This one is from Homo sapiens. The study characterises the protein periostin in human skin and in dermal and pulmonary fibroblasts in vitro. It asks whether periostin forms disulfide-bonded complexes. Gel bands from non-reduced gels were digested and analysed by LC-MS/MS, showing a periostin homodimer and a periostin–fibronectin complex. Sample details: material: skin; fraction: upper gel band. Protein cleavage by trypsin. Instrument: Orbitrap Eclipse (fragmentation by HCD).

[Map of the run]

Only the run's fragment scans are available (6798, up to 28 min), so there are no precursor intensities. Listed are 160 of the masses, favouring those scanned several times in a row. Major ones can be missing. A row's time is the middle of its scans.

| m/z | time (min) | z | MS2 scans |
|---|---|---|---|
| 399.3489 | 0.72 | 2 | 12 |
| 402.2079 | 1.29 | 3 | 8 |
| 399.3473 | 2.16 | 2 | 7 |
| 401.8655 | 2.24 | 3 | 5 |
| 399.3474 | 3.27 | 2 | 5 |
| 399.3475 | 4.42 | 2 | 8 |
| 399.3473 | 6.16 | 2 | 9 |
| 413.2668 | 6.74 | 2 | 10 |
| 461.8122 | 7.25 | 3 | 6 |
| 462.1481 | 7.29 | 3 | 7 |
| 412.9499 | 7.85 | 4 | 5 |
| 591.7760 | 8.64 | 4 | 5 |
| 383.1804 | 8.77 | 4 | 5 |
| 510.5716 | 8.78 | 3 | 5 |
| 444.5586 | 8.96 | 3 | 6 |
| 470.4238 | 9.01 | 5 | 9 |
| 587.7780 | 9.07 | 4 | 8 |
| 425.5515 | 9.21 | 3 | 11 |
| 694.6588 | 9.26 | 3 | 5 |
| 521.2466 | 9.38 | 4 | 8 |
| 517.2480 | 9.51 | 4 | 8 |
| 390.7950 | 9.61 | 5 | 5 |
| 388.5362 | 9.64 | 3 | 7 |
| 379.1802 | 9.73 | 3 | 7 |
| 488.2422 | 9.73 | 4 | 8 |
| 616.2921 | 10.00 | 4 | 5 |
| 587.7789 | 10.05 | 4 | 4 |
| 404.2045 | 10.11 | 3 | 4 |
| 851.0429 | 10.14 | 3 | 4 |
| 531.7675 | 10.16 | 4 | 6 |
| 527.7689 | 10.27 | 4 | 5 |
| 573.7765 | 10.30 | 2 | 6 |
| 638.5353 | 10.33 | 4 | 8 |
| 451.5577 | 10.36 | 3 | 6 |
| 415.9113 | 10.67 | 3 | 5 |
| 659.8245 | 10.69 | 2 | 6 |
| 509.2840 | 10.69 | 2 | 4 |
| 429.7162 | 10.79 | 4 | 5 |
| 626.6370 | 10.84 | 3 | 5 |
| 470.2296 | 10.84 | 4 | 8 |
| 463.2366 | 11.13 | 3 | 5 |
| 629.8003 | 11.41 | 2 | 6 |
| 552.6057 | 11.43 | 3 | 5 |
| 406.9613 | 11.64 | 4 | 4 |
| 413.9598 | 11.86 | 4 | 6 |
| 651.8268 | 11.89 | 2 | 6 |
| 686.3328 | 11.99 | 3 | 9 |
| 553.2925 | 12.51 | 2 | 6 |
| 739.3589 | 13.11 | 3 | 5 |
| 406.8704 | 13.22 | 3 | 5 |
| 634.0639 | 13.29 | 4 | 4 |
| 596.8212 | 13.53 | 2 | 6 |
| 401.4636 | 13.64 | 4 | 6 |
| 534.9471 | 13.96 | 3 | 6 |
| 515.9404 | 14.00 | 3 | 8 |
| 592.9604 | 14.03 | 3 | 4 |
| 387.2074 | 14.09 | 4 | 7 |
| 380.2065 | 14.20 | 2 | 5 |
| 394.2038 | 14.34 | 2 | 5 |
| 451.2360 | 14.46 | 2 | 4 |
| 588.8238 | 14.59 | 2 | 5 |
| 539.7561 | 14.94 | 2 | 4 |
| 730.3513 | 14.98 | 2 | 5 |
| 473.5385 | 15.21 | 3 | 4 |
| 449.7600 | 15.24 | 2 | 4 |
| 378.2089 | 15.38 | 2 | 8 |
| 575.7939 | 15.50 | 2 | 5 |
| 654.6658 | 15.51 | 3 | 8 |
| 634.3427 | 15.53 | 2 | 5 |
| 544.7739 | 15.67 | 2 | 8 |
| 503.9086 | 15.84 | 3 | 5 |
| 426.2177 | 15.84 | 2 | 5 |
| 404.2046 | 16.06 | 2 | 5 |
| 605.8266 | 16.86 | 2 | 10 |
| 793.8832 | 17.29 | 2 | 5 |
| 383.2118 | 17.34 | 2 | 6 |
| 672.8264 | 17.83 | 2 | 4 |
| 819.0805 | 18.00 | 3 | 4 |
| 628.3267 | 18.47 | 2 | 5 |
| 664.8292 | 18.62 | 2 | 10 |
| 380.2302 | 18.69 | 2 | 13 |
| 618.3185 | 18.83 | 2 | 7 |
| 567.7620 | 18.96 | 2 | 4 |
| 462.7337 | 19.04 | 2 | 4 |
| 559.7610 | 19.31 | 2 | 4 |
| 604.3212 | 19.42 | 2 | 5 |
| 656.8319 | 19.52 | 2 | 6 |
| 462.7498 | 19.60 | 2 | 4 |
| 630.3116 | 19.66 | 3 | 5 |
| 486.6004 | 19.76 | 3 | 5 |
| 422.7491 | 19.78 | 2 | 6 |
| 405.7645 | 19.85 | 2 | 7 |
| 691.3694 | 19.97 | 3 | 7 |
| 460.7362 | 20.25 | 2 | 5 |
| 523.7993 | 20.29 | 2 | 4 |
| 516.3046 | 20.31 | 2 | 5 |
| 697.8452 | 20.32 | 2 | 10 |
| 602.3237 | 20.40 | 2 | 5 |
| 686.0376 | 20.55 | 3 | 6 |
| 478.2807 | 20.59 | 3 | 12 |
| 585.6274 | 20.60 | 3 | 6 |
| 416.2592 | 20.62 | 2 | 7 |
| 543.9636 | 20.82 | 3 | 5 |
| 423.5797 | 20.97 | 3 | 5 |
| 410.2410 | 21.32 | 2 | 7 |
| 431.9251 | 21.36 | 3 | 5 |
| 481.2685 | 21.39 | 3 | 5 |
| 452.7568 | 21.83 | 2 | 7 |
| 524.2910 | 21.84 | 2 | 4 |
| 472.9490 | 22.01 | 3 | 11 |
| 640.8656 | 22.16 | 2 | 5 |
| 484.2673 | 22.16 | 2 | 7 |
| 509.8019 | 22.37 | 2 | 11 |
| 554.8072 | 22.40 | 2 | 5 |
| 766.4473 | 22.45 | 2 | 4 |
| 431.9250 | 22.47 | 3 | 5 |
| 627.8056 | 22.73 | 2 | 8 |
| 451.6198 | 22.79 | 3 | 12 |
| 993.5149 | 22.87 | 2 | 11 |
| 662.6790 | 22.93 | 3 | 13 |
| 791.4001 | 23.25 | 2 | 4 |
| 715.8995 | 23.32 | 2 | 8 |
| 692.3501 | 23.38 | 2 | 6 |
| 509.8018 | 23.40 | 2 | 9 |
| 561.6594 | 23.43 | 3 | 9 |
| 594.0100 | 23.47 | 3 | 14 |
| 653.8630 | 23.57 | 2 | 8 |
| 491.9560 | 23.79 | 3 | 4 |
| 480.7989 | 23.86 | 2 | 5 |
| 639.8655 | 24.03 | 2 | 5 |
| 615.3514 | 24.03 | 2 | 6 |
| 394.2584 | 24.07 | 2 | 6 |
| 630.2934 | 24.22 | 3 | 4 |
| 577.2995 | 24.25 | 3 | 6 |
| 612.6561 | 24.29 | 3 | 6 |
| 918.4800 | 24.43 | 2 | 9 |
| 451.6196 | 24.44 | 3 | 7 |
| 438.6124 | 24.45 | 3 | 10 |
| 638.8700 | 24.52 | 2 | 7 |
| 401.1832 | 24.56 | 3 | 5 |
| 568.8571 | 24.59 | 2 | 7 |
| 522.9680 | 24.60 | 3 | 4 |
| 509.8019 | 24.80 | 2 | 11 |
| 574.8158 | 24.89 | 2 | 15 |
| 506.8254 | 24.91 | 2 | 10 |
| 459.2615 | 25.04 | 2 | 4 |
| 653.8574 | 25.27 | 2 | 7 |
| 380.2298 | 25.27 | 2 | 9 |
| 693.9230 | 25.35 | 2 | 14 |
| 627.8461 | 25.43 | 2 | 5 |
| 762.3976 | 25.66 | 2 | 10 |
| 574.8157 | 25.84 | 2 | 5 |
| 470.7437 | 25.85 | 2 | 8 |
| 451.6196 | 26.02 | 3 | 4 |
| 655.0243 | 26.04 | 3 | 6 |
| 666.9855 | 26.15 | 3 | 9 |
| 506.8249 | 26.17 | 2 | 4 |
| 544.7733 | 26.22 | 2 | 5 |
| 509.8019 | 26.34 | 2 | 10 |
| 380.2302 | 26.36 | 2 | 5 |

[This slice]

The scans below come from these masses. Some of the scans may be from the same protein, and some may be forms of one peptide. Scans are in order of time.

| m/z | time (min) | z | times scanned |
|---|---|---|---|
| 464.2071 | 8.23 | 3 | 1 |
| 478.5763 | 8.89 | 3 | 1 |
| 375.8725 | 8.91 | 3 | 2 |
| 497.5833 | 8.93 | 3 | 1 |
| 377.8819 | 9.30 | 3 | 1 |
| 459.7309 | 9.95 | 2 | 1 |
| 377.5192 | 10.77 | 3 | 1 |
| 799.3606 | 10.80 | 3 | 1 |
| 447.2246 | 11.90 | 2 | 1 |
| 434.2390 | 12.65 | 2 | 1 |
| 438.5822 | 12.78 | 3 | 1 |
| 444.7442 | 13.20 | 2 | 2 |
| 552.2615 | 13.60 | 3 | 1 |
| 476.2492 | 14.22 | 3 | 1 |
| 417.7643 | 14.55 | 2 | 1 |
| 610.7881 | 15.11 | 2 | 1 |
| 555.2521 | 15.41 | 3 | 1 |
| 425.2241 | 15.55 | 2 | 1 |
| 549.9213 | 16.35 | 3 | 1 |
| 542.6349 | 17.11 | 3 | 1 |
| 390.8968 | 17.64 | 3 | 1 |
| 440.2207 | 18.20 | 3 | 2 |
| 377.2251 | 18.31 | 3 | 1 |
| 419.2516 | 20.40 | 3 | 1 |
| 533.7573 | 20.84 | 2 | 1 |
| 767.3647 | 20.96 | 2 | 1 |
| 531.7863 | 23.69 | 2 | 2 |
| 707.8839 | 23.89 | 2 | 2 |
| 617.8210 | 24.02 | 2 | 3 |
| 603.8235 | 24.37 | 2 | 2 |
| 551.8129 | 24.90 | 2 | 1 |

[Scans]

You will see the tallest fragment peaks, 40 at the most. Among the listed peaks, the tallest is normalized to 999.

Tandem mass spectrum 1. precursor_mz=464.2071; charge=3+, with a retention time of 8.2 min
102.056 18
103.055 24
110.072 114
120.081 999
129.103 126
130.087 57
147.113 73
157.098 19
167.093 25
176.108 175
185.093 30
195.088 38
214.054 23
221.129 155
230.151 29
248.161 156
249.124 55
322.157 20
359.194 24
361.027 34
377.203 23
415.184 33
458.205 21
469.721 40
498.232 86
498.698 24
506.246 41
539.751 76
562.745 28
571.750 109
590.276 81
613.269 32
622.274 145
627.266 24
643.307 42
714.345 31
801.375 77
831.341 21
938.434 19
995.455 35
Rank 1: FTM(+15.99)GHSAHEETK (high, 99%)
Protein: Spectrin alpha chain, erythrocytic 1 (SPTA1, P02549)
Peak annotations:
147.11	y1
248.16	y2
377.20	y3
506.25	y4
643.31	y5
322.16	y5(2+)
714.35	y6
801.38	y7
938.43	y8
469.72	y8(2+)
995.46	y9
498.23	y9(2+)
571.75	y10(2+)
622.27	y11(2+)
415.18	y11(3+)
249.12	b2
129.10	y1-H2O
130.09	y1-NH3
230.15	y2-H2O
359.19	y3-H2O
539.75	y10-CH4SO(2+)
562.75	y10-H2O(2+)
590.28	y11-CH4SO(2+)
613.27	y11-H2O(2+)
221.13	a2
458.21	prec-H2O(3+)
167.09	internal-GH-CO
195.09	internal-GH
102.06	E immonium
110.07	H immonium
120.08	F immonium

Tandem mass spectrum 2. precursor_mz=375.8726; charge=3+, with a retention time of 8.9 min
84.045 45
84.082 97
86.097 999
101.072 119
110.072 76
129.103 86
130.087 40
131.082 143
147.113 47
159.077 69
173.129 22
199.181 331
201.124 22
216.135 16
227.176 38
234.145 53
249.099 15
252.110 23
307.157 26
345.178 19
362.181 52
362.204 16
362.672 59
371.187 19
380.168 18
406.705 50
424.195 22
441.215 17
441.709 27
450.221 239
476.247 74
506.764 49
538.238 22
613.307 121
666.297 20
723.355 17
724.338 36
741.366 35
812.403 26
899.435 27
Rank 1: LISAQHNQSK (high, 99%)
Protein: Spectrin alpha chain, erythrocytic 1 (SPTA1, P02549)
Peak annotations:
147.11	y1
234.15	y2
362.20	y3
476.25	y4
613.31	y5
307.16	y5(2+)
741.37	y6
371.19	y6(2+)
812.40	y7
406.71	y7(2+)
899.44	y8
450.22	y8(2+)
506.76	y9(2+)
227.18	b2
129.10	y1-H2O
130.09	y1-NH3
216.14	y2-H2O
345.18	y3-NH3
723.36	y6-H2O
724.34	y6-NH3
362.18	y6-H2O(2+)
362.67	y6-NH3(2+)
441.22	y8-H2O(2+)
441.71	y8-NH3(2+)
199.18	a2
131.08	internal-SA-CO
159.08	internal-SA
173.13	internal-IS-CO
201.12	internal-IS
252.11	internal-HN
380.17	internal-QHN
424.20	internal-SAQH
84.05	Q-NH3 immonium
84.08	K-NH3 immonium
86.10	L/I immonium
101.07	Q immonium
110.07	H immonium

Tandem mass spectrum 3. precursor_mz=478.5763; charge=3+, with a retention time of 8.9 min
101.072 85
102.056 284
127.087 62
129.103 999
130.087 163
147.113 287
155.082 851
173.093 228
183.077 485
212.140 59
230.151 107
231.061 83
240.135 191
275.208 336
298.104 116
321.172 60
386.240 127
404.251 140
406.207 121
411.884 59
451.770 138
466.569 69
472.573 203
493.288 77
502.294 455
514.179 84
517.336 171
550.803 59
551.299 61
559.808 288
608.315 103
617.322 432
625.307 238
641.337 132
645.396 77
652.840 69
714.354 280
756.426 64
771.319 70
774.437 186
Rank 1: EADDTKEQIEKK (high, 99%)
Protein: Spectrin alpha chain, erythrocytic 1 (SPTA1, P02549)
Peak annotations:
147.11	y1
275.21	y2
404.25	y3
517.34	y4
645.40	y5
774.44	y6
451.77	y7(2+)
502.29	y8(2+)
559.81	y9(2+)
617.32	y10(2+)
411.88	y10(3+)
652.84	y11(2+)
129.10	y1-H2O
130.09	y1-NH3
386.24	y3-H2O
756.43	y6-H2O
493.29	y8-H2O(2+)
550.80	y9-H2O(2+)
551.30	y9-NH3(2+)
608.32	y10-H2O(2+)
183.08	b2-H2O
298.10	b3-H2O
514.18	b5-H2O
771.32	b7-H2O
102.06	a1
173.09	a2
472.57	prec-H2O(3+)
212.14	internal-TK-H2O
230.15	internal-TK
231.06	internal-DD
101.07	Q immonium

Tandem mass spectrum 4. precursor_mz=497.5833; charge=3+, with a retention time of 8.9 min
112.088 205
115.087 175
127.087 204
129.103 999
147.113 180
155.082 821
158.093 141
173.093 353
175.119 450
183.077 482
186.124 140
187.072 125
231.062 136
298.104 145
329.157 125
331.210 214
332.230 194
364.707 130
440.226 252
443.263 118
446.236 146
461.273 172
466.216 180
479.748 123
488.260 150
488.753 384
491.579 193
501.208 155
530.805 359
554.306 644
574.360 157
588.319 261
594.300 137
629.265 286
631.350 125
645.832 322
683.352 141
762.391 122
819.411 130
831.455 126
Compared with scan 3, the neutral mass is about 57.02 Da heavier. Shared peaks include that scan's y1. Shifted by that mass, divided by the ion's charge: that scan's y2 to 332.23, y3 to 461.27, y4 to 574.36, y6 to 831.46, y8(2+) to 530.81.
Rank 1: EADDTKEQIEK(+57.02)K (medium, 75%) or something unlisted (very low, 25%)
Protein: Spectrin alpha chain, erythrocytic 1 (SPTA1, P02549), if the peptide is right
Peak annotations:
147.11	y1
332.23	y2
461.27	y3
574.36	y4
831.46	y6
530.81	y8(2+)
588.32	y9(2+)
645.83	y10(2+)
129.10	y1-H2O
443.26	y3-H2O
183.08	b2-H2O
298.10	b3-H2O
173.09	a2
491.58	prec-H2O(3+)

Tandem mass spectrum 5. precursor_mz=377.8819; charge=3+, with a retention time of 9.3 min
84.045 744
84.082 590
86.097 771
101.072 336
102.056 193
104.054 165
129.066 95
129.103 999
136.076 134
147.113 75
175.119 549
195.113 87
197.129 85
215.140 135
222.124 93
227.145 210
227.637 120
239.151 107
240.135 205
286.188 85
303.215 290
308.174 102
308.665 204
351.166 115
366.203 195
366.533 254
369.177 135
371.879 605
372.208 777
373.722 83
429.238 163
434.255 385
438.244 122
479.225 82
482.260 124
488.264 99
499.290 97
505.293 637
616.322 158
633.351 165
Rank 1: QKEIQAMKR (high, 99%)
Protein: Spectrin alpha chain, erythrocytic 1 (SPTA1, P02549)
Peak annotations:
175.12	y1
303.22	y2
434.26	y3
505.29	y4
633.35	y5
373.72	y6(2+)
438.24	y7(2+)
499.29	b4
286.19	y2-NH3
488.26	y4-NH3
616.32	y5-NH3
308.67	y5-NH3(2+)
429.24	y7-H2O(2+)
239.15	b2-H2O
240.14	b2-NH3
369.18	b3-NH3
482.26	b4-NH3
101.07	a1
371.88	prec-H2O(3+)
372.21	prec-NH3(3+)
84.05	E-H2O immonium
84.08	K-NH3 immonium
86.10	L/I immonium
102.06	E immonium
104.05	M immonium

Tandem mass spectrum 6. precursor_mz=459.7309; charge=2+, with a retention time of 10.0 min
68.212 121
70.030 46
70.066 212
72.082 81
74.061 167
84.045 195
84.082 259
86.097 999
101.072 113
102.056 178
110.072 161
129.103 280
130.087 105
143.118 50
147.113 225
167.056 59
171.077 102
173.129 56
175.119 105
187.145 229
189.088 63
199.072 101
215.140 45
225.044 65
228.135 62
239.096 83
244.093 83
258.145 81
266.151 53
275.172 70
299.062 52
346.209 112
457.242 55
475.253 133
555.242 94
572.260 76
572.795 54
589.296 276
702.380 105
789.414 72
Rank 1: ESLNEAQK (high, 99%)
Protein: Spectrin alpha chain, erythrocytic 1 (SPTA1, P02549)
Peak annotations:
147.11	y1
275.17	y2
346.21	y3
475.25	y4
589.30	y5
702.38	y6
789.41	y7
129.10	y1-H2O
130.09	y1-NH3
258.15	y2-NH3
457.24	y4-H2O
199.07	b2-H2O
555.24	b5-H2O
102.06	a1
189.09	a2
228.14	internal-LN
244.09	internal-NE
84.05	E-H2O immonium
84.08	K-NH3 immonium
86.10	L/I immonium
101.07	Q immonium

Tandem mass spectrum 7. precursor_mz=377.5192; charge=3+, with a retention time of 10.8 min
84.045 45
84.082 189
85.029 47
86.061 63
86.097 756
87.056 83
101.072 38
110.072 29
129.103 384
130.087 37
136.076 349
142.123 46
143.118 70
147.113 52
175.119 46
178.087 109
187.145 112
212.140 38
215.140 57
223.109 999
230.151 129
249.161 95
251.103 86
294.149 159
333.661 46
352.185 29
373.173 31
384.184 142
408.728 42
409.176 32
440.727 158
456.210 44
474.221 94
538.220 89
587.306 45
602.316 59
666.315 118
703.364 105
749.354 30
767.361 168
Rank 1: SYITKEDM(+15.99)K (high, 99%)
Protein: Spectrin alpha chain, erythrocytic 1 (SPTA1, P02549)
Peak annotations:
147.11	y1
294.15	y2
409.18	y3
538.22	y4
666.32	y5
333.66	y5(2+)
767.36	y6
384.18	y6(2+)
440.73	y7(2+)
251.10	b2
129.10	y1-H2O
130.09	y1-NH3
230.15	y2-CH4SO
474.22	y4-CH4SO
602.32	y5-CH4SO
703.36	y6-CH4SO
749.35	y6-H2O
352.19	y6-CH4SO(2+)
408.73	y7-CH4SO(2+)
223.11	a2
187.15	internal-IT-CO
215.14	internal-IT
373.17	internal-KED
84.05	E-H2O immonium
84.08	K-NH3 immonium
86.10	L/I immonium
136.08	Y immonium

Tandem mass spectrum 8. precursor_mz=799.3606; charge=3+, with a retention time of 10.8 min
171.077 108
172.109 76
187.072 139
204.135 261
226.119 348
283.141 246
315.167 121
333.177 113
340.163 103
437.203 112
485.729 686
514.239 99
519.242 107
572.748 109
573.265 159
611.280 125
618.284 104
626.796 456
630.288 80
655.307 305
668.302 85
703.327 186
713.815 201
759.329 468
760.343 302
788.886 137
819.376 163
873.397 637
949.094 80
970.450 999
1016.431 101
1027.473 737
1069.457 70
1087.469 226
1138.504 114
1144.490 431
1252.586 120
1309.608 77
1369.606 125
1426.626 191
Rank 1: GESGNKGEP(+15.99)GSAGPQGPP(+15.99)GPSGEEGK (medium, 70%) or something unlisted (very low, 30%)
Protein: Collagen alpha-2(I) chain (COL1A2, P08123), if the peptide is right
Peak annotations:
204.14	y2
333.18	y3
519.24	y5
703.33	y7
760.34	y8
873.40	y9
437.20	y9(2+)
970.45	y10
485.73	y10(2+)
1027.47	y11
514.24	y11(2+)
1252.59	y13
626.80	y13(2+)
1309.61	y14
655.31	y14(2+)
819.38	y18(2+)
187.07	b2
573.27	b6
630.29	b7
759.33	b8
1016.43	b11
1087.47	b12
1144.49	b13
572.75	b13(2+)
1369.61	b15
1426.63	b16
713.82	b16(2+)
315.17	y3-H2O
1138.50	y12-NH3
618.28	y13-NH3(2+)
1069.46	b12-H2O
171.08	internal-P(+15.99)G
226.12	internal-PQ
283.14	internal-GPQ
340.16	internal-GPQG

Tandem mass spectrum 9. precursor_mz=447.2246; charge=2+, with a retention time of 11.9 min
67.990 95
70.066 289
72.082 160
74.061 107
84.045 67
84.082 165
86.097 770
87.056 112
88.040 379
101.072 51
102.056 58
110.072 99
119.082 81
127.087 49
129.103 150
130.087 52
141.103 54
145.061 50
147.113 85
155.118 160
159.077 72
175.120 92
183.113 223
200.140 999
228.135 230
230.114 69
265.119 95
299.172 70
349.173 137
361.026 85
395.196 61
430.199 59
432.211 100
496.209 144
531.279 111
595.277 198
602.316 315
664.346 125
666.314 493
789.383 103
Rank 1: NLAVM(+15.99)SDK (high, 99%)
Protein: Spectrin alpha chain, erythrocytic 1 (SPTA1, P02549)
Peak annotations:
147.11	y1
349.17	y3
496.21	y4
595.28	y5
666.31	y6
228.14	b2
299.17	b3
129.10	y1-H2O
130.09	y1-NH3
432.21	y4-CH4SO
531.28	y5-CH4SO
602.32	y6-CH4SO
87.06	a1
200.14	a2
72.08	V immonium
84.08	K-NH3 immonium
86.10	L/I immonium
88.04	D immonium

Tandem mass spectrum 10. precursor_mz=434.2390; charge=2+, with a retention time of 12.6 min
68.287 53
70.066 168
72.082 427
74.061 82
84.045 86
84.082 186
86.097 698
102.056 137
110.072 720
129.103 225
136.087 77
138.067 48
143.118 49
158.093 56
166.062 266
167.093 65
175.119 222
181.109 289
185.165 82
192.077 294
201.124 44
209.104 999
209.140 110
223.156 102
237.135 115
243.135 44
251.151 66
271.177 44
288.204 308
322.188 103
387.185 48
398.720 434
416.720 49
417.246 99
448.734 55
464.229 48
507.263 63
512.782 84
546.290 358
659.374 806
Rank 1: AHIEELR (high, 99%)
Protein: Spectrin alpha chain, erythrocytic 1 (SPTA1, P02549)
Peak annotations:
175.12	y1
288.20	y2
417.25	y3
546.29	y4
659.37	y5
398.72	y6(2+)
209.10	b2
322.19	b3
158.09	y1-NH3
271.18	y2-NH3
181.11	a2
223.16	internal-HI-CO
243.14	internal-IE
251.15	internal-HI
84.05	E-H2O immonium
86.10	L/I immonium
102.06	E immonium
110.07	H immonium

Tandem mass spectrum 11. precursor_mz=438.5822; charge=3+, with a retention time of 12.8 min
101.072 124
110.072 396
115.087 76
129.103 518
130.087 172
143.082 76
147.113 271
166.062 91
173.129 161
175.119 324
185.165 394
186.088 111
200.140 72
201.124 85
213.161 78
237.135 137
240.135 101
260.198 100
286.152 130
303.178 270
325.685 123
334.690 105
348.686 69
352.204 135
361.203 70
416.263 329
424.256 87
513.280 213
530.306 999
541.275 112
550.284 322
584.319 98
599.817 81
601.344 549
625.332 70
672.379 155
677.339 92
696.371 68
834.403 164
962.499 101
Rank 1: QKALSNAANLQR (high, 99%)
Protein: Spectrin alpha chain, erythrocytic 1 (SPTA1, P02549)
Peak annotations:
175.12	y1
303.18	y2
416.26	y3
530.31	y4
601.34	y5
672.38	y6
286.15	y2-NH3
513.28	y4-NH3
584.32	y5-NH3
240.14	b2-NH3
424.26	b4-NH3
625.33	b6-NH3
696.37	b7-NH3
348.69	b7-NH3(2+)
101.07	a1
115.09	internal-AA-CO
143.08	internal-AA
173.13	internal-LS-CO
186.09	internal-NA
200.14	internal-KA
201.12	internal-LS

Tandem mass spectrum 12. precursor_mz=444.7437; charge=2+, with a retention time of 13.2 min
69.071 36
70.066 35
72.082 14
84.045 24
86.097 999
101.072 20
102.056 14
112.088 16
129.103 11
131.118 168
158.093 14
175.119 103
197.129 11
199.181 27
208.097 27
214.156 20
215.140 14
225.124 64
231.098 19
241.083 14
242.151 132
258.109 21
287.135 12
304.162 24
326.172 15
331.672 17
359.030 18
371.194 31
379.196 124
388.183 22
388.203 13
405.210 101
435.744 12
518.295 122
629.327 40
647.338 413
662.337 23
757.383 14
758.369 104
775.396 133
Rank 1: IQEITER (high, 99%)
Protein: Spectrin alpha chain, erythrocytic 1 (SPTA1, P02549) (or a close relative)
Peak annotations:
175.12	y1
304.16	y2
405.21	y3
518.30	y4
647.34	y5
775.40	y6
388.20	y6(2+)
242.15	b2
371.19	b3
158.09	y1-NH3
287.14	y2-NH3
388.18	y3-NH3
629.33	y5-H2O
757.38	y6-H2O
758.37	y6-NH3
379.20	y6-H2O(2+)
225.12	b2-NH3
214.16	a2
197.13	internal-IT-H2O
215.14	internal-IT
231.10	internal-TE
258.11	internal-QE
84.05	E-H2O immonium
86.10	L/I immonium
101.07	Q immonium
102.06	E immonium
112.09	R-NH3 immonium

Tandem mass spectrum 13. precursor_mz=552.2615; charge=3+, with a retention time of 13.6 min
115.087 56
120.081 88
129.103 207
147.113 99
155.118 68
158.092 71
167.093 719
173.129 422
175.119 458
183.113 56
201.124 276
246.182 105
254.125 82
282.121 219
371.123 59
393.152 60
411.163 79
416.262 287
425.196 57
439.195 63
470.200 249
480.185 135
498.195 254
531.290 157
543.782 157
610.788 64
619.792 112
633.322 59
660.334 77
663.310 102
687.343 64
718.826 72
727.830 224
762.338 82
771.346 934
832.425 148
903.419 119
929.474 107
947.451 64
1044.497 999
Rank 1: LSESH(+57.02)PDATEDLQR (fairly high, 90%)
Protein: Spectrin alpha chain, erythrocytic 1 (SPTA1, P02549)
Peak annotations:
175.12	y1
416.26	y3
531.29	y4
660.33	y5
832.43	y7
947.45	y8
1044.50	y9
619.79	y10(2+)
663.31	y11(2+)
727.83	y12(2+)
771.35	y13(2+)
201.12	b2
158.09	y1-NH3
610.79	y10-H2O(2+)
718.83	y12-H2O(2+)
762.34	y13-H2O(2+)
183.11	b2-H2O
173.13	a2
254.13	internal-SH(+57.02)-CO
282.12	internal-SH(+57.02)
393.15	internal-ESH(+57.02)-H2O
411.16	internal-ESH(+57.02)
498.20	internal-SESH(+57.02)

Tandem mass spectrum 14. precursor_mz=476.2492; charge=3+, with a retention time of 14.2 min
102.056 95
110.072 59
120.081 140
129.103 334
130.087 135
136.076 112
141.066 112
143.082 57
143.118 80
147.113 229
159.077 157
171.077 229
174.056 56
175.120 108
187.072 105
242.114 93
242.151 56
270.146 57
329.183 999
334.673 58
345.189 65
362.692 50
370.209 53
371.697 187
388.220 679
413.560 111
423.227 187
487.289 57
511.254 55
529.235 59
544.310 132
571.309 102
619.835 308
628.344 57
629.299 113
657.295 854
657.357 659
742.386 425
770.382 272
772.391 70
Rank 1: GERGEAGIP(+15.99)GVP(+15.99)GAK (medium, 75%) or something unlisted (very low, 25%)
Protein: Collagen alpha-1(III) chain (COL3A1, P02461), if the peptide is right
Peak annotations:
147.11	y1
388.22	y4
487.29	y5
544.31	y6
657.36	y7
329.18	y7(2+)
187.07	b2
529.24	b5
657.30	b7
770.38	b8
129.10	y1-H2O
130.09	y1-NH3
370.21	y4-H2O
511.25	b11-H2O(2+)
159.08	a2
629.30	a7
742.39	a8
143.08	internal-P(+15.99)G-CO
171.08	internal-P(+15.99)G
242.11	internal-P(+15.99)GA
242.15	internal-AGI
270.15	internal-P(+15.99)GV
102.06	E immonium

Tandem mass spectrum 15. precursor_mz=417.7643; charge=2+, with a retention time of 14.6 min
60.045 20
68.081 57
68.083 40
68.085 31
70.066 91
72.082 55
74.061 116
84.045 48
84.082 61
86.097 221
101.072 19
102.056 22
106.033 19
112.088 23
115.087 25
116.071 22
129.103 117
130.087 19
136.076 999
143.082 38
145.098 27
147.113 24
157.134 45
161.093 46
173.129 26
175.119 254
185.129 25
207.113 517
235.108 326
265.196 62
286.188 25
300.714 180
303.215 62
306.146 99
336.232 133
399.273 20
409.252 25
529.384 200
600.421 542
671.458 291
Rank 1: YAALLKR (high, 98%)
Protein: Spectrin alpha chain, erythrocytic 1 (SPTA1, P02549)
Peak annotations:
175.12	y1
303.22	y2
529.38	y4
265.20	y4(2+)
600.42	y5
300.71	y5(2+)
671.46	y6
336.23	y6(2+)
235.11	b2
306.15	b3
286.19	y2-NH3
399.27	y3-NH3
207.11	a2
409.25	prec-NH3(2+)
115.09	internal-AA-CO
143.08	internal-AA
157.13	internal-AL-CO
185.13	internal-AL
84.08	K-NH3 immonium
86.10	L/I immonium
112.09	R-NH3 immonium
136.08	Y immonium

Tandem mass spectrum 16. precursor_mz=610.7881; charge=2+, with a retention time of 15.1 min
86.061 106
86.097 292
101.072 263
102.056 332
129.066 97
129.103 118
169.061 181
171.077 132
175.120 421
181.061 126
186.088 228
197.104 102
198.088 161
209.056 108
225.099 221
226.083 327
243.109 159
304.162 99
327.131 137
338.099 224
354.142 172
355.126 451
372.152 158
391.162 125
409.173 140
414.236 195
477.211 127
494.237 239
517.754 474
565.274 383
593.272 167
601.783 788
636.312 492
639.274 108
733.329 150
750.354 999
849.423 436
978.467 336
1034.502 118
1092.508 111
Rank 1: QNEVNAAW(+3.99)ER (fairly high, 90%)
Protein: Spectrin alpha chain, erythrocytic 1 (SPTA1, P02549)
Peak annotations:
175.12	y1
304.16	y2
494.24	y3
565.27	y4
636.31	y5
750.35	y6
849.42	y7
978.47	y8
1092.51	y9
243.11	b2
372.15	b3
477.21	y3-NH3
733.33	y6-NH3
225.10	b2-H2O
226.08	b2-NH3
354.14	b3-H2O
355.13	b3-NH3
639.27	b6-NH3
101.07	a1
601.78	prec-H2O(2+)
186.09	internal-NA
391.16	internal-AW(+3.99)E
102.06	E immonium

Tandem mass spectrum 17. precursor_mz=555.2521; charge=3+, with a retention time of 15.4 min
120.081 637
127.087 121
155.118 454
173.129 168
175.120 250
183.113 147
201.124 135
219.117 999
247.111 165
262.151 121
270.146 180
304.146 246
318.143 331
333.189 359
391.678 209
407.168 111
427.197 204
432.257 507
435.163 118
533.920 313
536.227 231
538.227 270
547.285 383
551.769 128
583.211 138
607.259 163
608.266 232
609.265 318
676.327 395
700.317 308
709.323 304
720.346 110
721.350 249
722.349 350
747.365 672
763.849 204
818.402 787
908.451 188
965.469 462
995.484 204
Rank 1: M(+15.99)VEEGHFAAEDVASR (high, 99%)
Protein: Spectrin alpha chain, erythrocytic 1 (SPTA1, P02549)
Peak annotations:
175.12	y1
262.15	y2
333.19	y3
432.26	y4
547.29	y5
676.33	y6
747.37	y7
818.40	y8
965.47	y9
551.77	y10(2+)
709.32	y13(2+)
247.11	b2
700.32	y13-H2O(2+)
183.11	b2-CH4SO
219.12	a2
533.92	prec-CH4SO(3+)
120.08	F immonium

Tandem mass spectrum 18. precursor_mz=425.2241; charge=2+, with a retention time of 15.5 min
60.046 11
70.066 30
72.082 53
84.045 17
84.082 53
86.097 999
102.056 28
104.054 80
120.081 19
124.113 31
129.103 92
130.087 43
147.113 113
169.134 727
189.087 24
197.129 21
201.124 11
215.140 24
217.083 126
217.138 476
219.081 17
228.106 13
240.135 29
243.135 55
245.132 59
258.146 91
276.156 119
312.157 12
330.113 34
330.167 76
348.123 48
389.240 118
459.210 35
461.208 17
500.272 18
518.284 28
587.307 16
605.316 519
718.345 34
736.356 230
Rank 1: LMSELEK (high, 99%)
Protein: Spectrin alpha chain, erythrocytic 1 (SPTA1, P02549)
Peak annotations:
147.11	y1
276.16	y2
389.24	y3
518.28	y4
605.32	y5
736.36	y6
245.13	b2
461.21	b4
129.10	y1-H2O
130.09	y1-NH3
258.15	y2-H2O
500.27	y4-H2O
587.31	y5-H2O
718.35	y6-H2O
217.14	a2
189.09	internal-SE-CO
215.14	internal-EL-CO
217.08	internal-SE
219.08	internal-MS
243.14	internal-EL
312.16	internal-SEL-H2O
330.11	internal-MSE-H2O
330.17	internal-SEL
348.12	internal-MSE
459.21	internal-SELE
60.05	S immonium
84.05	E-H2O immonium
84.08	K-NH3 immonium
86.10	L/I immonium
102.06	E immonium
104.05	M immonium

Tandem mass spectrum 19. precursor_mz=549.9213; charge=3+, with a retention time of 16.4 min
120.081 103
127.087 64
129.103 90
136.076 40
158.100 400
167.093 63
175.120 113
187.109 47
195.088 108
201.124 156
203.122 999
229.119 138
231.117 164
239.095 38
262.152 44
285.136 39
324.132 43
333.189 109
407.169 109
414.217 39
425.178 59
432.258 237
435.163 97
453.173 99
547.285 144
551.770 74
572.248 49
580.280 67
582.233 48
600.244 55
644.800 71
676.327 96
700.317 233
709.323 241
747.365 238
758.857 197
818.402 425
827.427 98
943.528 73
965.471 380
Relative to scan 17, this peptide measures about 15.99 Da lighter. Recurring here: that scan's y4, y5, y6, y7, y8, y9, y10(2+) and y13(2+). Shifted by that mass: that scan's b2 to 231.12.
Rank 1: MVEEGHFAAEDVASR (high, 99%)
Protein: Spectrin alpha chain, erythrocytic 1 (SPTA1, P02549)
Peak annotations:
175.12	y1
262.15	y2
333.19	y3
432.26	y4
547.29	y5
676.33	y6
747.37	y7
818.40	y8
965.47	y9
551.77	y10(2+)
580.28	y11(2+)
644.80	y12(2+)
709.32	y13(2+)
758.86	y14(2+)
231.12	b2
700.32	y13-H2O(2+)
203.12	a2
167.09	internal-GH-CO
195.09	internal-GH
201.12	internal-VE-CO
229.12	internal-VE
285.14	internal-HF
324.13	internal-EGH
453.17	internal-EEGH
120.08	F immonium

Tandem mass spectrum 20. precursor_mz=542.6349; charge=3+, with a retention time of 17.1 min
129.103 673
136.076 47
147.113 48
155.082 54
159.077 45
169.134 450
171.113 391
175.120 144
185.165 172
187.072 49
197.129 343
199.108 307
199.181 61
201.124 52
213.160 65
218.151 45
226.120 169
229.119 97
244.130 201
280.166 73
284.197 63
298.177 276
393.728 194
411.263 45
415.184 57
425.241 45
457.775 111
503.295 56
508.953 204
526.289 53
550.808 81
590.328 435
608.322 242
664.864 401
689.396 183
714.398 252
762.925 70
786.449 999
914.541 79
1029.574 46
Rank 1: TPVIDADKPVSSQLR (high, 99%)
Protein: Cytoplasmic dynein 1 heavy chain 1 (DYNC1H1, Q14204)
Peak annotations:
175.12	y1
503.30	y4
590.33	y5
689.40	y6
786.45	y7
393.73	y7(2+)
914.54	y8
457.78	y8(2+)
1029.57	y9
550.81	y10(2+)
608.32	y11(2+)
664.86	y12(2+)
714.40	y13(2+)
762.93	y14(2+)
508.95	y14(3+)
199.11	b2
298.18	b3
411.26	b4
526.29	b5
280.17	b3-H2O
171.11	a2
159.08	internal-DA-CO
169.13	internal-PV-CO
185.17	internal-VI-CO
187.07	internal-DA
197.13	internal-PV
201.12	internal-ID-CO
213.16	internal-VI
229.12	internal-ID
244.13	internal-DK
415.18	internal-IDAD
425.24	internal-PVID

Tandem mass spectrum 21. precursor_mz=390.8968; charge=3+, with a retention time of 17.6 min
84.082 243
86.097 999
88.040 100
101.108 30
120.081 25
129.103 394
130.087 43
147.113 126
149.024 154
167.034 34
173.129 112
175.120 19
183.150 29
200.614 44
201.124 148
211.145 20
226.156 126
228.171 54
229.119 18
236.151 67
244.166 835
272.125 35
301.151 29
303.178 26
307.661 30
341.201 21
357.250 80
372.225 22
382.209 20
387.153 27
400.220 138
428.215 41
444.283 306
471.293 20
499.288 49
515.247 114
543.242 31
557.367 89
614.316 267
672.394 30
Rank 1: VKGDVDISLPK (high, 98%)
Protein: Neuroblast differentiation-associated protein AHNAK (AHNAK, Q09666)
Peak annotations:
147.11	y1
244.17	y2
357.25	y3
444.28	y4
557.37	y5
672.39	y6
228.17	b2
400.22	b4
200.61	b4(2+)
499.29	b5
614.32	b6
307.66	b6(2+)
129.10	y1-H2O
130.09	y1-NH3
226.16	y2-H2O
211.15	b2-NH3
382.21	b4-H2O
372.23	a4
471.29	a5
173.13	internal-IS-CO
201.12	internal-IS
229.12	internal-DI
272.13	internal-GDV
301.15	internal-KGD
387.15	internal-GDVD
84.08	K-NH3 immonium
86.10	L/I immonium
88.04	D immonium
101.11	K immonium

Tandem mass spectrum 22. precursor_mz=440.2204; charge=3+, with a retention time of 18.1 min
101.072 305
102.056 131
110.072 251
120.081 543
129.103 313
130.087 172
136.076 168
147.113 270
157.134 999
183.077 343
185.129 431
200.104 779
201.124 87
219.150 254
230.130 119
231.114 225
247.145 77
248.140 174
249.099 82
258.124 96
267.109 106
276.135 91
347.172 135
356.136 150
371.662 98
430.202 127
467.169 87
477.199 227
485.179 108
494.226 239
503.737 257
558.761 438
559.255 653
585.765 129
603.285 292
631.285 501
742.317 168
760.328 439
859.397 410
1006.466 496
Rank 1: LAQFVEHW(+31.99)EK (fairly high, 90%)
Protein: Spectrin alpha chain, erythrocytic 1 (SPTA1, P02549)
Peak annotations:
147.11	y1
494.23	y3
631.29	y4
760.33	y5
859.40	y6
430.20	y6(2+)
1006.47	y7
503.74	y7(2+)
603.29	y9(2+)
185.13	b2
129.10	y1-H2O
130.09	y1-NH3
477.20	y3-NH3
742.32	y5-H2O
371.66	y5-H2O(2+)
558.76	y8-H2O(2+)
559.26	y8-NH3(2+)
157.13	a2
200.10	internal-AQ
219.15	internal-FV-CO
247.15	internal-FV
248.14	internal-QF-CO
249.10	internal-EH-H2O
267.11	internal-EH
276.14	internal-QF
347.17	internal-AQF
356.14	internal-HW(+31.99)
467.17	internal-EHW(+31.99)-H2O
485.18	internal-EHW(+31.99)
101.07	Q immonium
102.06	E immonium
110.07	H immonium
120.08	F immonium

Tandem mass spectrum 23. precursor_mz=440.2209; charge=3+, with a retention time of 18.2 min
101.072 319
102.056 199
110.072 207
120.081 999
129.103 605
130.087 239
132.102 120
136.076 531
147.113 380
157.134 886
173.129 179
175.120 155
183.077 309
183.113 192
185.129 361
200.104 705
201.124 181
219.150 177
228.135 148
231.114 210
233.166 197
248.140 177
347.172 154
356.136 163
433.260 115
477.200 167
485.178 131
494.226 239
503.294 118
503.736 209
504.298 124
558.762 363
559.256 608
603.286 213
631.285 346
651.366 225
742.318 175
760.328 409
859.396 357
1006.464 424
The same precursor as scan 22 and at about the same time. Recurring here: scan 22's y1, y3, y4, y5, y6, y7, y7(2+) and y9(2+).
Rank 1: LAQFVEHW(+31.99)EK (fairly high, 90%)
Protein: Spectrin alpha chain, erythrocytic 1 (SPTA1, P02549)
Peak annotations:
147.11	y1
494.23	y3
631.29	y4
760.33	y5
859.40	y6
1006.46	y7
503.74	y7(2+)
603.29	y9(2+)
185.13	b2
129.10	y1-H2O
130.09	y1-NH3
477.20	y3-NH3
742.32	y5-H2O
558.76	y8-H2O(2+)
559.26	y8-NH3(2+)
157.13	a2
200.10	internal-AQ
347.17	internal-AQF
356.14	internal-HW(+31.99)
485.18	internal-EHW(+31.99)
101.07	Q immonium
102.06	E immonium
110.07	H immonium
120.08	F immonium

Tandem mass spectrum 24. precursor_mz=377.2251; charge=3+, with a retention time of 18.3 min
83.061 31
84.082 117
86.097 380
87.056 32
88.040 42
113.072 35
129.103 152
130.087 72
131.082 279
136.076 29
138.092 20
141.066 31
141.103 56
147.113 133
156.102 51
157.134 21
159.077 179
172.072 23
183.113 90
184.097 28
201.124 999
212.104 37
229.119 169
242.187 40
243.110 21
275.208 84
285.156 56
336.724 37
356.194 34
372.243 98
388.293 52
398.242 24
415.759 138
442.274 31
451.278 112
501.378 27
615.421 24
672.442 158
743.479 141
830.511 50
Rank 1: DLASAGNLLKK (high, 99%)
Protein: Spectrin alpha chain, erythrocytic 1 (SPTA1, P02549)
Peak annotations:
147.11	y1
275.21	y2
388.29	y3
501.38	y4
615.42	y5
672.44	y6
336.72	y6(2+)
743.48	y7
372.24	y7(2+)
830.51	y8
415.76	y8(2+)
451.28	y9(2+)
229.12	b2
129.10	y1-H2O
130.09	y1-NH3
442.27	y9-H2O(2+)
88.04	a1
201.12	a2
131.08	internal-AS-CO
141.07	internal-AS-H2O
159.08	internal-AS
172.07	internal-GN
242.19	internal-LK
243.11	internal-AGN
285.16	internal-GNL
356.19	internal-AGNL
398.24	internal-GNLL
84.08	K-NH3 immonium
86.10	L/I immonium
87.06	N immonium

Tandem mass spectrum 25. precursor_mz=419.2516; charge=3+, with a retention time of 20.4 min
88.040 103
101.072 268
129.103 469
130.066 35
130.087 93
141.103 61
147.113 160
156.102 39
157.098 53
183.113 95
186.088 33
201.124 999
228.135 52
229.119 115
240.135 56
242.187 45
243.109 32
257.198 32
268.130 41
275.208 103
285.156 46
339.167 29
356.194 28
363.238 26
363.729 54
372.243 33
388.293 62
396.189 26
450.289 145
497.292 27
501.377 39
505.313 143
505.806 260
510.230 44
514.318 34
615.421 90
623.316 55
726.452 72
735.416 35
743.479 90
Rank 1: DLQGVQNLLKK (high, 99%)
Protein: Spectrin alpha chain, erythrocytic 1 (SPTA1, P02549)
Peak annotations:
147.11	y1
275.21	y2
388.29	y3
501.38	y4
615.42	y5
743.48	y6
372.24	y6(2+)
450.29	y8(2+)
514.32	y9(2+)
229.12	b2
129.10	y1-H2O
130.09	y1-NH3
257.20	y2-H2O
726.45	y6-NH3
363.73	y6-NH3(2+)
505.81	y9-NH3(2+)
339.17	b3-H2O
396.19	b4-H2O
623.32	b6-H2O
88.04	a1
201.12	a2
157.10	internal-GV
186.09	internal-QG
228.14	internal-VQ
242.19	internal-LK
243.11	internal-QN
285.16	internal-QGV
356.19	internal-QNL
101.07	Q immonium

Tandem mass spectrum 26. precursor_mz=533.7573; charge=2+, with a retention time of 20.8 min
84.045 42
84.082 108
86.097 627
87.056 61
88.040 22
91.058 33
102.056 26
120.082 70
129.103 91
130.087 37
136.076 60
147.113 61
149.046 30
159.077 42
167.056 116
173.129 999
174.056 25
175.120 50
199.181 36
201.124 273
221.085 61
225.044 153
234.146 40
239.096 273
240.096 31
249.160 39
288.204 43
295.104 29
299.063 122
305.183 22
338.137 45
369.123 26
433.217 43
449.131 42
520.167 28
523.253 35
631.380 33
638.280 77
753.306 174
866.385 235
Rank 1: SLLDDW(+31.99)ASK (fairly high, 90%)
Protein: Microtubule-actin cross-linking factor 1, isoforms 1/2/3/4/5 (MACF1, Q9UPN3)
Peak annotations:
147.11	y1
234.15	y2
305.18	y3
523.25	y4
638.28	y5
753.31	y6
866.39	y7
201.12	b2
129.10	y1-H2O
130.09	y1-NH3
173.13	a2
159.08	internal-AS
449.13	internal-DDW(+31.99)
520.17	internal-DDW(+31.99)A
84.08	K-NH3 immonium
86.10	L/I immonium
88.04	D immonium

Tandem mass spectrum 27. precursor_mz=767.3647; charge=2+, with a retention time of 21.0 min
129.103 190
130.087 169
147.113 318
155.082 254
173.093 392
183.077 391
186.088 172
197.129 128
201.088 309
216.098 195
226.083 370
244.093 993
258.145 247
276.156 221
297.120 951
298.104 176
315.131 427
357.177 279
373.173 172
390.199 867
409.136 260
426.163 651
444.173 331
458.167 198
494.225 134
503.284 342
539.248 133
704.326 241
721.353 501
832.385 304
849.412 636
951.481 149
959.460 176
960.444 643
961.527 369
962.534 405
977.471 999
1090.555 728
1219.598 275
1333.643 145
Rank 1: EANELQQW(+31.99)INEK (fairly high, 90%)
Protein: Spectrin alpha chain, non-erythrocytic 1 (SPTAN1, Q13813)
Peak annotations:
147.11	y1
276.16	y2
390.20	y3
503.28	y4
721.35	y5
849.41	y6
977.47	y7
1090.56	y8
1219.60	y9
1333.64	y10
201.09	b2
315.13	b3
444.17	b4
129.10	y1-H2O
130.09	y1-NH3
258.15	y2-H2O
373.17	y3-NH3
704.33	y5-NH3
832.39	y6-NH3
959.46	y7-H2O
960.44	y7-NH3
183.08	b2-H2O
297.12	b3-H2O
298.10	b3-NH3
426.16	b4-H2O
539.25	b5-H2O
173.09	a2
186.09	internal-AN
216.10	internal-NE-CO
226.08	internal-NE-H2O
244.09	internal-NE
357.18	internal-NEL

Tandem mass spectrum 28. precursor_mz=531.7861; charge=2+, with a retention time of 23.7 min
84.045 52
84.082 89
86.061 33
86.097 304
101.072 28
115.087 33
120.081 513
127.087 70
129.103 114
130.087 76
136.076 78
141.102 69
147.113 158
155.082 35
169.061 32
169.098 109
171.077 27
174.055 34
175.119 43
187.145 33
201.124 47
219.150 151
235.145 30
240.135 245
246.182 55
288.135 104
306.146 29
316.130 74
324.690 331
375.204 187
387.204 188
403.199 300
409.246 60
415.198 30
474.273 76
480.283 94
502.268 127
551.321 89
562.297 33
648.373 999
Rank 1: (-17.03)-QGFVPAAYVK (high, 99%)
Protein: Spectrin alpha chain, non-erythrocytic 1 (SPTAN1, Q13813)
Peak annotations:
147.11	y1
246.18	y2
409.25	y3
480.28	y4
551.32	y5
648.37	y6
324.69	y6(2+)
169.06	b2
316.13	b3
415.20	b4
129.10	y1-H2O
130.09	y1-NH3
84.05	a1
288.14	a3
387.20	a4
141.10	internal-PA-CO
169.10	internal-PA
240.14	internal-PAA
306.15	internal-AAY
403.20	internal-PAAY
502.27	internal-PAAYV
84.08	K-NH3 immonium
101.07	Q immonium
120.08	F immonium
136.08	Y immonium

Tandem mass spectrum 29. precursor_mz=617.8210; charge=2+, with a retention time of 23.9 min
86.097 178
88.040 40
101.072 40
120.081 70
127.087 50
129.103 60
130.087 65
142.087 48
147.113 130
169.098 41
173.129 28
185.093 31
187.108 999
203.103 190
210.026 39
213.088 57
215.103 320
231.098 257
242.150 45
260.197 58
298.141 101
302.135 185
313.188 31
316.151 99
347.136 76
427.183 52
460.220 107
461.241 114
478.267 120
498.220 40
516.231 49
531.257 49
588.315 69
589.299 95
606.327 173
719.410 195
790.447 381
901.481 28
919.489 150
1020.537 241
Rank 1: DVTEAIQW(+31.99)IK (fairly high, 90%)
Protein: Spectrin alpha chain, erythrocytic 1 (SPTA1, P02549)
Peak annotations:
147.11	y1
260.20	y2
478.27	y3
606.33	y4
719.41	y5
790.45	y6
919.49	y7
1020.54	y8
215.10	b2
316.15	b3
516.23	b5
129.10	y1-H2O
130.09	y1-NH3
461.24	y3-NH3
588.32	y4-H2O
589.30	y4-NH3
901.48	y7-H2O
298.14	b3-H2O
427.18	b4-H2O
498.22	b5-H2O
88.04	a1
187.11	a2
203.10	internal-TE-CO
213.09	internal-TE-H2O
231.10	internal-TE
242.15	internal-IQ
302.14	internal-TEA
313.19	internal-AIQ
347.14	internal-QW(+31.99)
460.22	internal-IQW(+31.99)
531.26	internal-AIQW(+31.99)
86.10	L/I immonium
101.07	Q immonium

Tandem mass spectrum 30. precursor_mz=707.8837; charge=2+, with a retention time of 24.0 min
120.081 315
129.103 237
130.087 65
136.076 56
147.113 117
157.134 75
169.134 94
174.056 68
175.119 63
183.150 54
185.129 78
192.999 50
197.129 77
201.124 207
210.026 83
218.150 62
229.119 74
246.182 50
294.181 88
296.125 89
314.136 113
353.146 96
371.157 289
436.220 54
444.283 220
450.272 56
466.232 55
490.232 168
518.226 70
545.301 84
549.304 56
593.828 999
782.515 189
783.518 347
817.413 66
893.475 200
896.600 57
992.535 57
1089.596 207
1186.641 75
Rank 1: DLPPVSGSIIW(+31.99)AK (fairly high, 90%)
Protein: Cytoplasmic dynein 1 heavy chain 1 (DYNC1H1, Q14204)
Peak annotations:
147.11	y1
218.15	y2
436.22	y3
549.30	y4
893.48	y8
992.54	y9
1089.60	y10
545.30	y10(2+)
1186.64	y11
593.83	y11(2+)
229.12	b2
129.10	y1-H2O
130.09	y1-NH3
201.12	a2
169.13	internal-PV-CO
197.13	internal-PV
294.18	internal-PPV

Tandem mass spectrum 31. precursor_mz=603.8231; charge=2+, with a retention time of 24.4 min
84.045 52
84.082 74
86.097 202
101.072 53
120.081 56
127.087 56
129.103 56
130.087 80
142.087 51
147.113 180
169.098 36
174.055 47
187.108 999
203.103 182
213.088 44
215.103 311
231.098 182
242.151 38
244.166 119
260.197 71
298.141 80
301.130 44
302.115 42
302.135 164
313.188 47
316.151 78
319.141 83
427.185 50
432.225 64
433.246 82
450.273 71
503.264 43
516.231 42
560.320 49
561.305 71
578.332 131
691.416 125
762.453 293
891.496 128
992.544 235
Against scan 29, the neutral mass is about 28.00 Da lighter. Shared peaks include scan 29's b2, b3, b5, y1 and y2. Shifted by that mass: scan 29's y3 to 450.27, y4 to 578.33, y5 to 691.42, y6 to 762.45, y7 to 891.50.
Rank 1: DVTEAIQW(+3.99)IK (fairly high, 90%)
Protein: Spectrin alpha chain, erythrocytic 1 (SPTA1, P02549)
Peak annotations:
147.11	y1
260.20	y2
450.27	y3
578.33	y4
691.42	y5
762.45	y6
891.50	y7
992.54	y8
215.10	b2
316.15	b3
516.23	b5
129.10	y1-H2O
130.09	y1-NH3
433.25	y3-NH3
560.32	y4-H2O
561.31	y4-NH3
298.14	b3-H2O
427.19	b4-H2O
187.11	a2
203.10	internal-TE-CO
213.09	internal-TE-H2O
231.10	internal-TE
242.15	internal-IQ
302.14	internal-TEA
313.19	internal-AIQ
319.14	internal-QW(+3.99)
432.23	internal-IQW(+3.99)
503.26	internal-AIQW(+3.99)
84.05	E-H2O immonium
84.08	K-NH3 immonium
86.10	L/I immonium
101.07	Q immonium

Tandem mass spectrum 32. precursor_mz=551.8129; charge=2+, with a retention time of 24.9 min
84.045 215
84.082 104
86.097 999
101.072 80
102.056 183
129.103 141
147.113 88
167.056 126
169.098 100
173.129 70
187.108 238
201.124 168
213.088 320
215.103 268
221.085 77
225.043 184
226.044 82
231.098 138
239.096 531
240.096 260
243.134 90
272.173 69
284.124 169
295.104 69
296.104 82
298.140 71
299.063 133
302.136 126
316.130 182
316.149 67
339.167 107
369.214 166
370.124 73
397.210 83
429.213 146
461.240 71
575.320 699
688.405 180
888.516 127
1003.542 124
Rank 1: VDSLIPW(+31.99)IK (fairly high, 85%) or something unlisted (very low, 15%)
Protein: Microtubule-actin cross-linking factor 1, isoforms 1/2/3/4/5 (MACF1, Q9UPN3)
Peak annotations:
147.11	y1
575.32	y4
688.41	y5
888.52	y7
1003.54	y8
215.10	b2
302.14	b3
129.10	y1-H2O
461.24	y3-NH3
284.12	b3-H2O
397.21	b4-H2O
187.11	a2
173.13	internal-SL-CO
201.12	internal-SL
298.14	internal-DSL-H2O
316.13	internal-PW(+31.99)
316.15	internal-DSL
429.21	internal-IPW(+31.99)
84.08	K-NH3 immonium
86.10	L/I immonium

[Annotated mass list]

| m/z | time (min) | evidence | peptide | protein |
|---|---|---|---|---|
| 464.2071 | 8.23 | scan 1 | FTM(+15.99)GHSAHEETK | SPTA1 |
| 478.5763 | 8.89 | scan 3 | EADDTKEQIEKK | SPTA1 |
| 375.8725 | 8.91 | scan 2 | LISAQHNQSK | SPTA1 |
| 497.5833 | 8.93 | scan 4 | EADDTKEQIEK(+57.02)K (uncertain) | SPTA1, if the peptide is right |
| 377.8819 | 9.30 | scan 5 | QKEIQAMKR | SPTA1 |
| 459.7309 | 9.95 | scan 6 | ESLNEAQK | SPTA1 |
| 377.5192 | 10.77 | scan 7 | SYITKEDM(+15.99)K | SPTA1 |
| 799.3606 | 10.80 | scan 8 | GESGNKGEP(+15.99)GSAGPQGPP(+15.99)GPSGEEGK (uncertain) | COL1A2, if the peptide is right |
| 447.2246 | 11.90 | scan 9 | NLAVM(+15.99)SDK | SPTA1 |
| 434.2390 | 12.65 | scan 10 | AHIEELR | SPTA1 |
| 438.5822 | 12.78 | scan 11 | QKALSNAANLQR | SPTA1 |
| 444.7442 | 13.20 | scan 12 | IQEITER | SPTA1 (or a close relative) |
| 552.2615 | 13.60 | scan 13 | LSESH(+57.02)PDATEDLQR | SPTA1 |
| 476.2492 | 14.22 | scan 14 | GERGEAGIP(+15.99)GVP(+15.99)GAK (uncertain) | COL3A1, if the peptide is right |
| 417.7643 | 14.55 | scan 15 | YAALLKR | SPTA1 |
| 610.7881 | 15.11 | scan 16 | QNEVNAAW(+3.99)ER | SPTA1 |
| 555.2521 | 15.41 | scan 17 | M(+15.99)VEEGHFAAEDVASR | SPTA1 |
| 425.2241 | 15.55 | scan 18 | LMSELEK | SPTA1 |
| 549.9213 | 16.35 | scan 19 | MVEEGHFAAEDVASR | SPTA1 |
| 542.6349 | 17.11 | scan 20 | TPVIDADKPVSSQLR | DYNC1H1 |
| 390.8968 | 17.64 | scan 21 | VKGDVDISLPK | AHNAK |
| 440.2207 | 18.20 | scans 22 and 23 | LAQFVEHW(+31.99)EK | SPTA1 |
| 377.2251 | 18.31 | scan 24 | DLASAGNLLKK | SPTA1 |
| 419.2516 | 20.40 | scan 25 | DLQGVQNLLKK | SPTA1 |
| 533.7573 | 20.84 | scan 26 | SLLDDW(+31.99)ASK | MACF1 |
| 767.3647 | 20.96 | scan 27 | EANELQQW(+31.99)INEK | SPTAN1 |
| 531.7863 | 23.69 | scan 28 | (-17.03)-QGFVPAAYVK | SPTAN1 |
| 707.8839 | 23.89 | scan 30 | DLPPVSGSIIW(+31.99)AK | DYNC1H1 |
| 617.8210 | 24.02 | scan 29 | DVTEAIQW(+31.99)IK | SPTA1 |
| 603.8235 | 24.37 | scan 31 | DVTEAIQW(+3.99)IK | SPTA1 |
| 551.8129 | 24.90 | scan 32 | VDSLIPW(+31.99)IK | MACF1 |

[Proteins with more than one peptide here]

- Scans 1, 2, 3, 5, 6, 7, 9, 10, 11, 12, 13, 15, 16, 17, 18, 19, 22, 23, 24, 25, 29 and 31: 19 peptides of Spectrin alpha chain, erythrocytic 1 (SPTA1, P02549). These scans cover residues 107-113, 119-137, 239-248, 257-268, 272-281, 312-319, 849-855, 859-873, 1191-1202, 1249-1262, 1283-1290, 1638-1648, 1744-1754, 1794-1803, 1995-2004, 2010-2016, 2203-2211 and 2369-2377 of its 2419 residues. 1 of the peptides could also come from a close relative. Scan 4 may belong here too.
- Scans 20 and 30: 2 peptides of Cytoplasmic dynein 1 heavy chain 1 (DYNC1H1, Q14204). These scans cover residues 122-136 and 640-652 of its 4646 residues.
- Scans 26 and 32: 2 peptides of Microtubule-actin cross-linking factor 1, isoforms 1/2/3/4/5 (MACF1, Q9UPN3). These scans cover residues 323-331 and 4371-4379 of its 7388 residues.
- Scans 27 and 28: 2 peptides of Spectrin alpha chain, non-erythrocytic 1 (SPTAN1, Q13813). These scans cover residues 1013-1022 and 1099-1110 of its 2472 residues.